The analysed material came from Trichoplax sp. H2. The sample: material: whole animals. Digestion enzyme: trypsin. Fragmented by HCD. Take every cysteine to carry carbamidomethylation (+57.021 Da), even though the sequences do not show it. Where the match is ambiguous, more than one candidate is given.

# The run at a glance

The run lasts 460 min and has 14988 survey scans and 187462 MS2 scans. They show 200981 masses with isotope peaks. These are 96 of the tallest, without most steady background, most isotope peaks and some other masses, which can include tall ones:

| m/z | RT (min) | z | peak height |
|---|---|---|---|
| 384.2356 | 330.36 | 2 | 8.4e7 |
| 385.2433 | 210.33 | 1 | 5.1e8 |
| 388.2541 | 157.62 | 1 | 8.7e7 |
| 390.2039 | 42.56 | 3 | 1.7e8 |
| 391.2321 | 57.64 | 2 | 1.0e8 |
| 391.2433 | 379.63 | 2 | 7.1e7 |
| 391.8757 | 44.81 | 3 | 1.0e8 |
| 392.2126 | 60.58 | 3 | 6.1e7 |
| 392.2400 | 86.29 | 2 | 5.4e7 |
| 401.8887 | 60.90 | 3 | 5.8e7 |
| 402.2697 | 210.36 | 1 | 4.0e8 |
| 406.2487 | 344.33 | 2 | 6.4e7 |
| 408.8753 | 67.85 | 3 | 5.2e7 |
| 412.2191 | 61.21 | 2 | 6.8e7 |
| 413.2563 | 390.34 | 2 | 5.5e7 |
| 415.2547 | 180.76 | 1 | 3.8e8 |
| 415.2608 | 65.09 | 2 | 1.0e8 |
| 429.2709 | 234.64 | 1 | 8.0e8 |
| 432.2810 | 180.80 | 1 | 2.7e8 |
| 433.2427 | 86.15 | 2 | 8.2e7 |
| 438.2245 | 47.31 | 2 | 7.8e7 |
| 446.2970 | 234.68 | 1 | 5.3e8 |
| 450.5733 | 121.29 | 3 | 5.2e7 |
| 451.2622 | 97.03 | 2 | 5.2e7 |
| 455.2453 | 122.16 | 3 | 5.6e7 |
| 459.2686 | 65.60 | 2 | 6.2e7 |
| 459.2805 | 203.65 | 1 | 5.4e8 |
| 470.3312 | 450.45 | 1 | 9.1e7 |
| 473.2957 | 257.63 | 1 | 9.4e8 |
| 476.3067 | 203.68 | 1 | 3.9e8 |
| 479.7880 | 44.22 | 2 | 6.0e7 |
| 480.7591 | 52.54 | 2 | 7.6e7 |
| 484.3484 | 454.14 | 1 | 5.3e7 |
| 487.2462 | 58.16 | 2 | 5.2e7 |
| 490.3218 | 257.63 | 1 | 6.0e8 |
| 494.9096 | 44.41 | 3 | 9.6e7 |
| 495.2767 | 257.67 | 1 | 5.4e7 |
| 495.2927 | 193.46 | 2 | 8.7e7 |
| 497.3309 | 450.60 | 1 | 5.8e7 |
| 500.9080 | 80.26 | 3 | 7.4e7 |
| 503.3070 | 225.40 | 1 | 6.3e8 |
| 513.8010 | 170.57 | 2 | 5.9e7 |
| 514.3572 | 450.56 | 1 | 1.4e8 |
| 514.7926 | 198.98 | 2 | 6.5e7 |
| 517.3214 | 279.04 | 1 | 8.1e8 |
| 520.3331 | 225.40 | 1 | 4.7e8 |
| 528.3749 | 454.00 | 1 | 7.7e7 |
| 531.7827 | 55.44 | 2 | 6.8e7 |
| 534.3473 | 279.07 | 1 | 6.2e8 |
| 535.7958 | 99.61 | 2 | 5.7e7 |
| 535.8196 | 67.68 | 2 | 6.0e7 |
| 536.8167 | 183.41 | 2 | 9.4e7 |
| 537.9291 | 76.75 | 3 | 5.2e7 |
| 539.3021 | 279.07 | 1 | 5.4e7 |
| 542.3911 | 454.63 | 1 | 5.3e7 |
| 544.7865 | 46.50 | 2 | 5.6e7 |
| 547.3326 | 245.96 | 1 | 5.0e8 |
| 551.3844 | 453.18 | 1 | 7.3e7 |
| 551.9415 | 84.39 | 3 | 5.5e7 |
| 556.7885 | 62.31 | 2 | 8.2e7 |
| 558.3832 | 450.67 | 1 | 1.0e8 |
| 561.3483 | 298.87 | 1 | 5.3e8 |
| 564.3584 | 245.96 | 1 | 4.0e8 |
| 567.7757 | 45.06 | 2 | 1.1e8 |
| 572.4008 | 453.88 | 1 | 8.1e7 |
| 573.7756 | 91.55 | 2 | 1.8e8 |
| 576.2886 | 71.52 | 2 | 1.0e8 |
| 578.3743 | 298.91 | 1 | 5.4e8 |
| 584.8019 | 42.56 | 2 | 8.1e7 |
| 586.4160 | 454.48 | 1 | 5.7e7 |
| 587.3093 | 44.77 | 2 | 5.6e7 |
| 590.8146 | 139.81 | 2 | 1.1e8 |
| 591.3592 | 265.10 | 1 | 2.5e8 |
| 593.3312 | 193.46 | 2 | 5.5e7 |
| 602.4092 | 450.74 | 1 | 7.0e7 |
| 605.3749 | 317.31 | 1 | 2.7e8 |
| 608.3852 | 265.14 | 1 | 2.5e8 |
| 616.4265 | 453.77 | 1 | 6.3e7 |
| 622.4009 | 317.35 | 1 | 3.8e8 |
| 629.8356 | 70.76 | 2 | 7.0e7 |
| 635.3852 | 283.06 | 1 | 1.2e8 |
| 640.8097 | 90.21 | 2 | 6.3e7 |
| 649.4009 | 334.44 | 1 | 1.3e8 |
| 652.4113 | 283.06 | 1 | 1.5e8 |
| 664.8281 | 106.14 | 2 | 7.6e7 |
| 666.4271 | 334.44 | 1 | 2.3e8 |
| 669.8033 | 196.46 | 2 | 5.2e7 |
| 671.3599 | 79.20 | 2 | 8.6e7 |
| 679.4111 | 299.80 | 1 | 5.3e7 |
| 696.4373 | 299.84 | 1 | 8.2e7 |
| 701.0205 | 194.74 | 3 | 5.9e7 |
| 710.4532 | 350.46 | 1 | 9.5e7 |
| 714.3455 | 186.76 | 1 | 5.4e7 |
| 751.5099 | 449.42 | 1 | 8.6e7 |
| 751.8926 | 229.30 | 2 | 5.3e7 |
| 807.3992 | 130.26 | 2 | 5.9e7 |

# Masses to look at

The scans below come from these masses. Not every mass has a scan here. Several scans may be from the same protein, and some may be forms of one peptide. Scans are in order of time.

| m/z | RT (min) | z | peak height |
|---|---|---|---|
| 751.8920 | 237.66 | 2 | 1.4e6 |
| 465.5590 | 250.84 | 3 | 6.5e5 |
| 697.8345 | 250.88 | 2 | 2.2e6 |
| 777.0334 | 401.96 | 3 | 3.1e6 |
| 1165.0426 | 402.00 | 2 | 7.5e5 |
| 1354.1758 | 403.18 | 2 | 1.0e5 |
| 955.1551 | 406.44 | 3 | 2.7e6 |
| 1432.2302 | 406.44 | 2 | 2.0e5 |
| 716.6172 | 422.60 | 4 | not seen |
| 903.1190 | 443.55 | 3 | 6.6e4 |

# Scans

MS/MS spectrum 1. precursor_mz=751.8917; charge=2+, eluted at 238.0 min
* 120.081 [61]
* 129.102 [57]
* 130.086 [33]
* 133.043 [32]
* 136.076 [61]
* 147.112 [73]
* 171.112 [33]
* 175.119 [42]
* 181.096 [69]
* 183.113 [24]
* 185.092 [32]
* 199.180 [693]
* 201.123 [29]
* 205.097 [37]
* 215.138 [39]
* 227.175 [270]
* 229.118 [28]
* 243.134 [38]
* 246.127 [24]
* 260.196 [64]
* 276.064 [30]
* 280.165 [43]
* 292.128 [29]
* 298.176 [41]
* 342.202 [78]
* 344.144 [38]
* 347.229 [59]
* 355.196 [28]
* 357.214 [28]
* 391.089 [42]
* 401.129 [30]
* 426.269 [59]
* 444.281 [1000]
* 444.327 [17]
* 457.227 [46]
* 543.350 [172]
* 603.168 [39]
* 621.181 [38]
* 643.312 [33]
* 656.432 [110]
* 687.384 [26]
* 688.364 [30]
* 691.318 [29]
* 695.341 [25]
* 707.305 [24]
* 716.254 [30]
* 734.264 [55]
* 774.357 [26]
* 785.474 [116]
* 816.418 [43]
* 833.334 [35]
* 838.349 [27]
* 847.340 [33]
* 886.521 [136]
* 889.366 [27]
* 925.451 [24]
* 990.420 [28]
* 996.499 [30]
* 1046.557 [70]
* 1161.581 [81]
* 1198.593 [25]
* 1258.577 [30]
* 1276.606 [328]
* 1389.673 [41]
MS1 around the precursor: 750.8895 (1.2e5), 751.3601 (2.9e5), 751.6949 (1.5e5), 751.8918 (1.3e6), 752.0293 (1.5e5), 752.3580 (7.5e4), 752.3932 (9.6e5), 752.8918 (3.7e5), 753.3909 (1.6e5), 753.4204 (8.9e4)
Ranked matches:
1. ILDDCTEIVPSLK 0.99
Marked peaks: 147.112 (y1), 260.196 (y2), 347.229 (y3), 444.281 (y4), 543.350 (y5), 656.432 (y6), 785.474 (y7), 886.521 (y8), 1046.557 (y9), 1161.581 (y10), 1276.606 (y11), 695.341 (y12²⁺), 227.175 (b2), 342.202 (b3), 457.227 (b4), 847.340 (b7), 129.102 (y1-H2O), 130.086 (y1-NH3), 426.269 (y4-H2O), 199.180 (a2), 183.113 (internal SL-H2O), 185.092 (internal PS), 201.123 (internal SL), 215.138 (internal EI-CO), 229.118 (internal LD), 243.134 (internal EI), 276.064 (internal DC), 280.165 (internal PSL-H2O), 298.176 (internal PSL), 344.144 (internal LDD), 391.089 (internal DDC), 133.043 (imm C(cam))

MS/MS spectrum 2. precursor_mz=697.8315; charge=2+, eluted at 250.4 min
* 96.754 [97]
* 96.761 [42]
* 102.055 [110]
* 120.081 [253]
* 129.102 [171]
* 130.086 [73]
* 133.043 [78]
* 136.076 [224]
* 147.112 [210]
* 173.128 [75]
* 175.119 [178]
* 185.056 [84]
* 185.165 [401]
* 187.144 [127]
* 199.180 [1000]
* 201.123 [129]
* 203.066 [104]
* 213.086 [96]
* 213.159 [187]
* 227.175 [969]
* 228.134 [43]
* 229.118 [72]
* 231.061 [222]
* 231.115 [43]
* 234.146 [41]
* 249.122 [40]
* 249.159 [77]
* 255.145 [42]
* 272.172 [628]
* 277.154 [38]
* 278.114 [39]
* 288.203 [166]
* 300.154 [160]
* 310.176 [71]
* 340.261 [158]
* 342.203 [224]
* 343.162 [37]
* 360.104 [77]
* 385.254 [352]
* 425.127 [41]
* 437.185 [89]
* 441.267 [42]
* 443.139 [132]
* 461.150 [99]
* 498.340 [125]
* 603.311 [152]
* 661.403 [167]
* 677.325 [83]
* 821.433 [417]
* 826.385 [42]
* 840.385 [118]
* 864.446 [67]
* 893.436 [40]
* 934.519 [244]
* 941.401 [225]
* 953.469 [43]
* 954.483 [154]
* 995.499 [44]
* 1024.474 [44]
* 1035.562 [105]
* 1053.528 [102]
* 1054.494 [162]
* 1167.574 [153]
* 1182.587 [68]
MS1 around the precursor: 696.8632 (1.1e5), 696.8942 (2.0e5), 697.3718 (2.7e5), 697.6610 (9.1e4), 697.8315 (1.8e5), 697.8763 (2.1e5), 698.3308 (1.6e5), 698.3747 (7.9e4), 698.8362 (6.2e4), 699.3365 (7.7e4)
Ranked matches:
1. DDETLCYIIPR 0.99
Marked peaks: 175.119 (y1), 272.172 (y2), 385.254 (y3), 498.340 (y4), 661.403 (y5), 821.433 (y6), 934.519 (y7), 1035.562 (y8), 231.061 (b2), 360.104 (b3), 461.150 (b4), 255.145 (y2-NH3), 443.139 (b4-H2O), 203.066 (a2), 437.185 (internal LCY), 102.055 (imm E), 133.043 (imm C(cam)), 136.076 (imm Y)
Another precursor seems to contribute: LVEVLYGLEACK (2+, m/z 697.37): 147.112 (y1), 213.159 (b2), 342.203 (b3), 441.267 (b4), 677.325 (y6), 840.385 (y7)

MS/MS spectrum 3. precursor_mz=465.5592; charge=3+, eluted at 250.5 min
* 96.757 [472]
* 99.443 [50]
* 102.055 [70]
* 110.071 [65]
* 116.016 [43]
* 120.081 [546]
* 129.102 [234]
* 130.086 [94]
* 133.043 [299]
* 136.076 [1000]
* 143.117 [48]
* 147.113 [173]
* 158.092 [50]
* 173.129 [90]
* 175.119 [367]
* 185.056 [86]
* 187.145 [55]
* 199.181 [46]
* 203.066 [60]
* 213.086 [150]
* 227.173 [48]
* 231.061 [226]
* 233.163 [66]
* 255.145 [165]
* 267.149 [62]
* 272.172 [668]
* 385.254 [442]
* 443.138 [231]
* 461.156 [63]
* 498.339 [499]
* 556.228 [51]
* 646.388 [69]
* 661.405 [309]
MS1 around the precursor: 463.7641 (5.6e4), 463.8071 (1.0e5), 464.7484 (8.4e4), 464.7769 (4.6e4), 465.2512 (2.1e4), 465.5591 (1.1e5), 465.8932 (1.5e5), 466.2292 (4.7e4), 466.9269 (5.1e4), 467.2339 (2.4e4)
Same neutral mass as scan 2, at another charge and at about the same time. Recurring here: that scan's b2, b4, y1, y2, y3, y4 and y5.
Ranked matches:
1. DDETLCYIIPR 0.99
Marked peaks: 175.119 (y1), 272.172 (y2), 385.254 (y3), 498.339 (y4), 661.405 (y5), 231.061 (b2), 461.156 (b4), 158.092 (y1-NH3), 255.145 (y2-NH3), 443.138 (b4-H2O), 556.228 (b5-H2O), 203.066 (a2), 199.181 (internal II-CO), 227.173 (internal II), 102.055 (imm E), 133.043 (imm C(cam)), 136.076 (imm Y)

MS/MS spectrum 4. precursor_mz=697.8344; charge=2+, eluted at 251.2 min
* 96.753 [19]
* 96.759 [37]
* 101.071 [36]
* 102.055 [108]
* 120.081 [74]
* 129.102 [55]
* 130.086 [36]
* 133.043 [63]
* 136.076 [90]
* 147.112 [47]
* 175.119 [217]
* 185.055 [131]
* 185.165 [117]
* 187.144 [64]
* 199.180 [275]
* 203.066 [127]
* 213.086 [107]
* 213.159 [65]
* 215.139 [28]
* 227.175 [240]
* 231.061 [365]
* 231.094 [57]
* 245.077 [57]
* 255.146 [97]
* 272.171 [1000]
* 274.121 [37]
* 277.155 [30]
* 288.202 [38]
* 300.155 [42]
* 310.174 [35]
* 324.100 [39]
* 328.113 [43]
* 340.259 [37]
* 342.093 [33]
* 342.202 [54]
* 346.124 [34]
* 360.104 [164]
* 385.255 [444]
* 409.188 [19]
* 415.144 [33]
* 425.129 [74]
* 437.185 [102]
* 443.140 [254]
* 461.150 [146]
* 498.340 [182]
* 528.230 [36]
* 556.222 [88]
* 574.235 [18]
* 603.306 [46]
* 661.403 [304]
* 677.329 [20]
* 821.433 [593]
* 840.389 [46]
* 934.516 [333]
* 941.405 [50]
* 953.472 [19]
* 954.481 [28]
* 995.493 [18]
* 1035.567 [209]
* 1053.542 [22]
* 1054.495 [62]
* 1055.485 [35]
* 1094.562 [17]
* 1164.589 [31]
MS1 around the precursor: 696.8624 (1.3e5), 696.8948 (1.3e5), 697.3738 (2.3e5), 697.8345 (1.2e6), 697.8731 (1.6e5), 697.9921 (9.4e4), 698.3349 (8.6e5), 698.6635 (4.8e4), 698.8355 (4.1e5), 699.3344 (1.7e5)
Same neutral mass as scan 3, in a different charge state. The peaks in common include scan 3's b2, b4, y1, y2, y3, y4 and y5.
Ranked matches:
1. DDETLCYIIPR 0.99
Marked peaks: 175.119 (y1), 272.171 (y2), 385.255 (y3), 498.340 (y4), 661.403 (y5), 821.433 (y6), 934.516 (y7), 1035.567 (y8), 231.061 (b2), 360.104 (b3), 461.150 (b4), 574.235 (b5), 255.146 (y2-NH3), 342.093 (b3-H2O), 443.140 (b4-H2O), 556.222 (b5-H2O), 203.066 (a2), 187.144 (internal TL-CO), 199.180 (internal II-CO), 215.139 (internal TL), 227.175 (internal II), 245.077 (internal DE), 274.121 (internal LC), 277.155 (internal YI), 324.100 (internal CY), 328.113 (internal DET-H2O), 346.124 (internal DET), 437.185 (internal LCY), 102.055 (imm E), 133.043 (imm C(cam)), 136.076 (imm Y)

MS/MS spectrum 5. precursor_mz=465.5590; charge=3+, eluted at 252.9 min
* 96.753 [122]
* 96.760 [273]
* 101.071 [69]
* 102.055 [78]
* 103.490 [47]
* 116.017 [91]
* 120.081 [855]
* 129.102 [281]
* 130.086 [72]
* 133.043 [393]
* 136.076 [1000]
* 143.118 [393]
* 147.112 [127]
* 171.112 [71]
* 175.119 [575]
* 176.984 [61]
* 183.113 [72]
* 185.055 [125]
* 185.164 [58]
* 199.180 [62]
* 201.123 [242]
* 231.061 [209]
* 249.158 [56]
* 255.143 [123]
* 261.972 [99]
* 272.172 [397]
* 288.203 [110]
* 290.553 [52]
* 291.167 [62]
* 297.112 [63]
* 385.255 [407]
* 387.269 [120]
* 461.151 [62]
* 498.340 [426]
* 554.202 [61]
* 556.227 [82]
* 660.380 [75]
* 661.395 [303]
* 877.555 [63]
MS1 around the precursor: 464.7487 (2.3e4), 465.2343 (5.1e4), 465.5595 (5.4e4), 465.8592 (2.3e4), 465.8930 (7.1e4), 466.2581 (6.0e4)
The same precursor as scan 3, but 2 min later. The peaks in common include that scan's b2, b4, y1, y2, y3 and y4.
Ranked matches:
1. DDETLCYIIPR 0.99
Marked peaks: 175.119 (y1), 272.172 (y2), 385.255 (y3), 498.340 (y4), 231.061 (b2), 461.151 (b4), 255.143 (y2-NH3), 556.227 (b5-H2O), 102.055 (imm E), 133.043 (imm C(cam)), 136.076 (imm Y)

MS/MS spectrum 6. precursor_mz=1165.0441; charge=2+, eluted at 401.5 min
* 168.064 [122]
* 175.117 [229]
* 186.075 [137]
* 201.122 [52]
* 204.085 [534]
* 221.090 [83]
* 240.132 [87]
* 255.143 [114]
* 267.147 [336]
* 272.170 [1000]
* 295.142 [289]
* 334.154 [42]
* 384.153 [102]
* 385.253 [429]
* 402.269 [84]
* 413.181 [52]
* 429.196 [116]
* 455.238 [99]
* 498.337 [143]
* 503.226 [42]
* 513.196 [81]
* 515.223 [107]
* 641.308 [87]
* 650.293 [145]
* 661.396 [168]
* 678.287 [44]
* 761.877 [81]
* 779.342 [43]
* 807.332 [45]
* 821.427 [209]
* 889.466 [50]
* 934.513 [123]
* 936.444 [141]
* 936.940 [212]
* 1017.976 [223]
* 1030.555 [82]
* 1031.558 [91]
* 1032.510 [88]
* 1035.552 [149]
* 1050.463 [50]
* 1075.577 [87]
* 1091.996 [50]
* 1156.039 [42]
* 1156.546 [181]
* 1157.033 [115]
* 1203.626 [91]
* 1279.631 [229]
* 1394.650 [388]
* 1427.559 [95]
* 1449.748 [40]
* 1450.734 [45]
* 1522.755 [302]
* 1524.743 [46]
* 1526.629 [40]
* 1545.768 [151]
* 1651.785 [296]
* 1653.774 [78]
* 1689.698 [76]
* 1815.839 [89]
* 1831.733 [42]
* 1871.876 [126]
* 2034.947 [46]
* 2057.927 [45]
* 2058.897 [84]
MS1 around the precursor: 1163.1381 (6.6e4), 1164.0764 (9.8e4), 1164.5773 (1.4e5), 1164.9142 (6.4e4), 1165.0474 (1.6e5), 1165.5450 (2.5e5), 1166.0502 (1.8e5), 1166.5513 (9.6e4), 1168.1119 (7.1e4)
Relative to scan 3, the neutral mass is about 934.42 Da heavier. Shared peaks include scan 3's y1, y2, y3, y4 and y5.
Ranked matches:
1. FFYGYEKDDETLCYIIPR 0.99
Marked peaks: 175.117 (y1), 272.170 (y2), 385.253 (y3), 498.337 (y4), 661.396 (y5), 821.427 (y6), 934.513 (y7), 1035.552 (y8), 1279.631 (y10), 1394.650 (y11), 1522.755 (y12), 761.877 (y12²⁺), 1651.785 (y13), 1871.876 (y15), 936.444 (y15²⁺), 2034.947 (y16), 1017.976 (y16²⁺), 295.142 (b2), 515.223 (b4), 678.287 (b5), 807.332 (b6), 1050.463 (b8), 1831.733 (b14), 2057.927 (b16), 255.143 (y2-NH3), 267.147 (a2), 650.293 (a5), 1156.039 (precursor-H2O²⁺), 221.090 (internal YG), 384.153 (internal YGY), 513.196 (internal YGYE), 936.940 (y15²⁺ iso1)

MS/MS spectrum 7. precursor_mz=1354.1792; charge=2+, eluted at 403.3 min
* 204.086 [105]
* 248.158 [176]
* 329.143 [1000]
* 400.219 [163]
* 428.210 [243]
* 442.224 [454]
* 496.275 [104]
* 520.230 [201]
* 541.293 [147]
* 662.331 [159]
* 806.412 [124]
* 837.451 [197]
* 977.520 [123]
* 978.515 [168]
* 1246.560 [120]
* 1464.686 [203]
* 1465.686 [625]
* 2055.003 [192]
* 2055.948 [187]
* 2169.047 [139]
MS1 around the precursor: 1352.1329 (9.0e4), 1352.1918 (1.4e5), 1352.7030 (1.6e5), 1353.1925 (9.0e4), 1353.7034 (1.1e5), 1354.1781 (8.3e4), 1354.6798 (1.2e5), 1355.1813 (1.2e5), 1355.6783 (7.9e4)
Ranked matches:
1. VNDVILGGTFQVGEWDTTLDADITK 0.90
Marked peaks: 248.158 (y2), 662.331 (y6), 977.520 (y9), 1464.686 (y13), 329.143 (b3), 428.210 (b4), 541.293 (b5), 400.219 (a4), 442.224 (internal NDVI)

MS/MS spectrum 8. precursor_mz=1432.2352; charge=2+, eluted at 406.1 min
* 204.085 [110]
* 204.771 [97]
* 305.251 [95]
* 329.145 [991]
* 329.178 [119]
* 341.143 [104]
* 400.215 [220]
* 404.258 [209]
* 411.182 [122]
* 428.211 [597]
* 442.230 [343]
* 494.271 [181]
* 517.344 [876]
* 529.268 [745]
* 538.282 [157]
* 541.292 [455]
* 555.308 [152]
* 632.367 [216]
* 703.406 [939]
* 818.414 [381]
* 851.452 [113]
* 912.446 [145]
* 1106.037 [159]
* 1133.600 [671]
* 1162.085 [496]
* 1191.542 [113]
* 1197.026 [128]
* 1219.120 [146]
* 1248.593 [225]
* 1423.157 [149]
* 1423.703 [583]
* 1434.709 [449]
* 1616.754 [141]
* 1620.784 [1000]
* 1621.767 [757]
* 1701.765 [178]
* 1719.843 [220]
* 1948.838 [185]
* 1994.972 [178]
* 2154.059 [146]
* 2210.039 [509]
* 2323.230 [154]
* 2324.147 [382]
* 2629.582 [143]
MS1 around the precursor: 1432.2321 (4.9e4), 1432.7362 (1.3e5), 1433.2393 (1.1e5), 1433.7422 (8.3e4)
Relative to scan 7, this peptide measures about 156.11 Da heavier. Recurring here: scan 7's b3, b4 and b5. Moved by the same mass: that scan's y13 to 1620.784 (y14 here).
Ranked matches:
1. VNDVILGGTFQVGEWDTTLDADITKR 0.90
Marked peaks: 404.258 (y3), 517.344 (y4), 632.367 (y5), 703.406 (y6), 1133.600 (y10), 1434.709 (y12), 1620.784 (y14), 1719.843 (y15), 1994.972 (y17), 2210.039 (y20), 1162.085 (y21²⁺), 329.145 (b3), 428.211 (b4), 541.292 (b5), 411.182 (b4-NH3), 851.452 (b9-H2O), 400.215 (a4), 1423.703 (precursor-NH3²⁺), 329.178 (internal LGGT), 442.230 (internal NDVI)

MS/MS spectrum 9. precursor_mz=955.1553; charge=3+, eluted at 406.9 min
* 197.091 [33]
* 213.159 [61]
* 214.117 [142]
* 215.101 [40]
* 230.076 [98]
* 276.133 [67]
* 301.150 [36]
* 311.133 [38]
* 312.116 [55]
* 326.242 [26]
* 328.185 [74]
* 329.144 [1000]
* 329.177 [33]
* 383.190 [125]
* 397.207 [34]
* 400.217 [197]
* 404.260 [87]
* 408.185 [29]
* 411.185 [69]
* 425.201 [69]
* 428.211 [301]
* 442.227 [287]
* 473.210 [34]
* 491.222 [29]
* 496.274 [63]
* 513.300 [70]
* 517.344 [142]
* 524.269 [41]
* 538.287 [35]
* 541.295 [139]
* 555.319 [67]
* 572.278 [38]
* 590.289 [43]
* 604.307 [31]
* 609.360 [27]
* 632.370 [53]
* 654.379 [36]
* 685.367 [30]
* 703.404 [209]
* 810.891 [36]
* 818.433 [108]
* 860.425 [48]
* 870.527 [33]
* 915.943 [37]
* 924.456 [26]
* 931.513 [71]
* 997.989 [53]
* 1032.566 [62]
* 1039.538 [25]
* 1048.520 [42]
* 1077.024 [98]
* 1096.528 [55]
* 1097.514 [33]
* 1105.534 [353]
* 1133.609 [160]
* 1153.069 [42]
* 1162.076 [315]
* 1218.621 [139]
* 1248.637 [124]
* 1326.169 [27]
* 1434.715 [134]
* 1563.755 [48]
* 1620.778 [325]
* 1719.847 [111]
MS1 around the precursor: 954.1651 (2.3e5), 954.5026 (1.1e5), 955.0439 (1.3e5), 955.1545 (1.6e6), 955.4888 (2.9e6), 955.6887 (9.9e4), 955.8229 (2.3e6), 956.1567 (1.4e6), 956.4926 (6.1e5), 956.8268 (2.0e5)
Same neutral mass as scan 8, in a different charge state. Recurring here: that scan's y4, y5, y6, y10, y12, y14, y15 and y21²⁺.
Ranked matches:
1. VNDVILGGTFQVGEWDTTLDADITKR 0.99
Marked peaks: 404.260 (y3), 517.344 (y4), 632.370 (y5), 703.404 (y6), 818.433 (y7), 931.513 (y8), 1032.566 (y9), 1133.609 (y10), 1248.637 (y11), 1434.715 (y12), 1563.755 (y13), 1620.778 (y14), 810.891 (y14²⁺), 1719.847 (y15), 860.425 (y15²⁺), 924.456 (y16²⁺), 997.989 (y17²⁺), 1048.520 (y18²⁺), 1077.024 (y19²⁺), 1105.534 (y20²⁺), 1162.076 (y21²⁺), 1218.621 (y22²⁺), 214.117 (b2), 329.144 (b3), 428.211 (b4), 541.295 (b5), 654.379 (b6), 915.943 (y16-NH3²⁺), 1096.528 (y20-H2O²⁺), 1153.069 (y21-H2O²⁺), 197.091 (b2-NH3), 311.133 (b3-H2O), 312.116 (b3-NH3), 411.185 (b4-NH3), 524.269 (b5-NH3), 301.150 (a3), 400.217 (a4), 513.300 (a5), 213.159 (internal VI), 215.101 (internal DV), 230.076 (internal ND), 276.133 (internal FQ), 326.242 (internal VIL), 328.185 (internal DVI), 442.227 (internal NDVI)

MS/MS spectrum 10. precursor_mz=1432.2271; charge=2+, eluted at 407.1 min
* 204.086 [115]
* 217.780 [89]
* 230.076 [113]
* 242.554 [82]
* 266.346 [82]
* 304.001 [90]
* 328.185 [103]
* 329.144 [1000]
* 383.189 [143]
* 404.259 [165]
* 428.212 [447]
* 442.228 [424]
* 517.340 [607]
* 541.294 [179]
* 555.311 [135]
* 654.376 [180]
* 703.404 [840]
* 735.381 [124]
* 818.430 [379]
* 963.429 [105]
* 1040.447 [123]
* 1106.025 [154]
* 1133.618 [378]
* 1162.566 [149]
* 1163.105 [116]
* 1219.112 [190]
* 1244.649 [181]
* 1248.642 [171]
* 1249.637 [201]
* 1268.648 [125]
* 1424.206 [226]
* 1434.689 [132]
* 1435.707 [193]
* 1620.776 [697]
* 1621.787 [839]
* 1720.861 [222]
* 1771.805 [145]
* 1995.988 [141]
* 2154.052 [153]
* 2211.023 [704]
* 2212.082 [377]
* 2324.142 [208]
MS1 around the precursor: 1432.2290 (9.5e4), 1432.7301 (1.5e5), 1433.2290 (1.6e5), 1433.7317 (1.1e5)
The same neutral mass as scan 9, in a different charge state and at about the same time. Shared peaks include scan 9's b6, y3, y4, y6, y7, y10, y11 and y14.
Ranked matches:
1. VNDVILGGTFQVGEWDTTLDADITKR 0.90
Marked peaks: 404.259 (y3), 517.340 (y4), 703.404 (y6), 818.430 (y7), 1133.618 (y10), 1248.642 (y11), 1620.776 (y14), 329.144 (b3), 428.212 (b4), 541.294 (b5), 654.376 (b6), 230.076 (internal ND), 328.185 (internal DVI), 442.228 (internal NDVI), 1249.637 (y11 iso1), 1621.787 (y14 iso1)

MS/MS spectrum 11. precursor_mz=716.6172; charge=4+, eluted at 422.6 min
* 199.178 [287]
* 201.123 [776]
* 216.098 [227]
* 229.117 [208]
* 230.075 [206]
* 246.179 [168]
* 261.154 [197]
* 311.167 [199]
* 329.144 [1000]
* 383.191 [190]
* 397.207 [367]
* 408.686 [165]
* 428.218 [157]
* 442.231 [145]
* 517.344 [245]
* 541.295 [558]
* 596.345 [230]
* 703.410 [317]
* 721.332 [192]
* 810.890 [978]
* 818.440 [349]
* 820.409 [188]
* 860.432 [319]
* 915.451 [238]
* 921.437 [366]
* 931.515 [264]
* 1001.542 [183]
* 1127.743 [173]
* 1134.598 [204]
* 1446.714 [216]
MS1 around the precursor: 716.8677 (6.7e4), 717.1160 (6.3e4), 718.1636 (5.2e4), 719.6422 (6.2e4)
Same neutral mass as scan 10, in a different charge state, but 15 min later. The peaks in common include that scan's b3, b4, b5, y4, y6 and y7.
Ranked matches:
1. VNDVILGGTFQVGEWDTTLDADITKR 0.90
Marked peaks: 517.344 (y4), 703.410 (y6), 818.440 (y7), 931.515 (y8), 810.890 (y14²⁺), 860.432 (y15²⁺), 329.144 (b3), 428.218 (b4), 541.295 (b5), 915.451 (y16-H2O²⁺), 201.123 (internal LD-CO), 216.098 (internal GGT), 229.117 (internal LD), 230.075 (internal ND), 442.231 (internal NDVI)

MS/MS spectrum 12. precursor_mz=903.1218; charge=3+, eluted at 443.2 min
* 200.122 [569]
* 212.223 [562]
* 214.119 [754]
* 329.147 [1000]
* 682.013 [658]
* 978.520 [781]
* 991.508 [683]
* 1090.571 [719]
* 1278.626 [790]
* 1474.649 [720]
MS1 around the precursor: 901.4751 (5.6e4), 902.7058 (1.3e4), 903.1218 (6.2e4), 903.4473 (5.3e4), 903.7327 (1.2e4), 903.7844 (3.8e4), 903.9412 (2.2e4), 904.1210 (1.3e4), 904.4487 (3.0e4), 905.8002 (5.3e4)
Relative to scan 9, the neutral mass is about 156.10 Da lighter. Shared peaks include scan 9's b2 and b3. Moved by the same mass: that scan's y12 to 1278.626 (y11 here).
Ranked matches:
1. VNDVILGGTFQVGEWDTTLDADITK 0.60
Marked peaks: 1278.626 (y11), 214.119 (b2), 329.147 (b3)

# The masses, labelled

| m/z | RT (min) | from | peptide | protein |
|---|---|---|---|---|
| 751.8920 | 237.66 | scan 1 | ILDDCTEIVPSLK | FAD dependent oxidoreductase domain-containing protein (B3S2T6) |
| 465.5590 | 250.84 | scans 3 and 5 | DDETLCYIIPR | FAD dependent oxidoreductase domain-containing protein (B3S2T6) |
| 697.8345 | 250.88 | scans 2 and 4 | DDETLCYIIPR | FAD dependent oxidoreductase domain-containing protein (B3S2T6) |
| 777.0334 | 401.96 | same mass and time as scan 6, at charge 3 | FFYGYEKDDETLCYIIPR | FAD dependent oxidoreductase domain-containing protein (B3S2T6) |
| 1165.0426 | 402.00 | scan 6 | FFYGYEKDDETLCYIIPR | FAD dependent oxidoreductase domain-containing protein (B3S2T6) |
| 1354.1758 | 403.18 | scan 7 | VNDVILGGTFQVGEWDTTLDADITK | FAD dependent oxidoreductase domain-containing protein (B3S2T6) |
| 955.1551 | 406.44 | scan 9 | VNDVILGGTFQVGEWDTTLDADITKR | FAD dependent oxidoreductase domain-containing protein (B3S2T6) |
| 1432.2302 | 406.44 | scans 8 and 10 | VNDVILGGTFQVGEWDTTLDADITKR | FAD dependent oxidoreductase domain-containing protein (B3S2T6) |
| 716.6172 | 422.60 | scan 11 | VNDVILGGTFQVGEWDTTLDADITKR | FAD dependent oxidoreductase domain-containing protein (B3S2T6) |
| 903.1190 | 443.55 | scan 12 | VNDVILGGTFQVGEWDTTLDADITK (uncertain) | FAD dependent oxidoreductase domain-containing protein (B3S2T6), if the peptide is right |

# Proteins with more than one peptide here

- Scans 1, 2, 3, 4, 5, 6, 7, 8, 9, 10 and 11: 5 peptides of FAD dependent oxidoreductase domain-containing protein (TRIADDRAFT_64116, B3S2T6, Trichoplax adhaerens). These scans cover residues 241-297 of its 370 residues. Scan 12 may belong here too.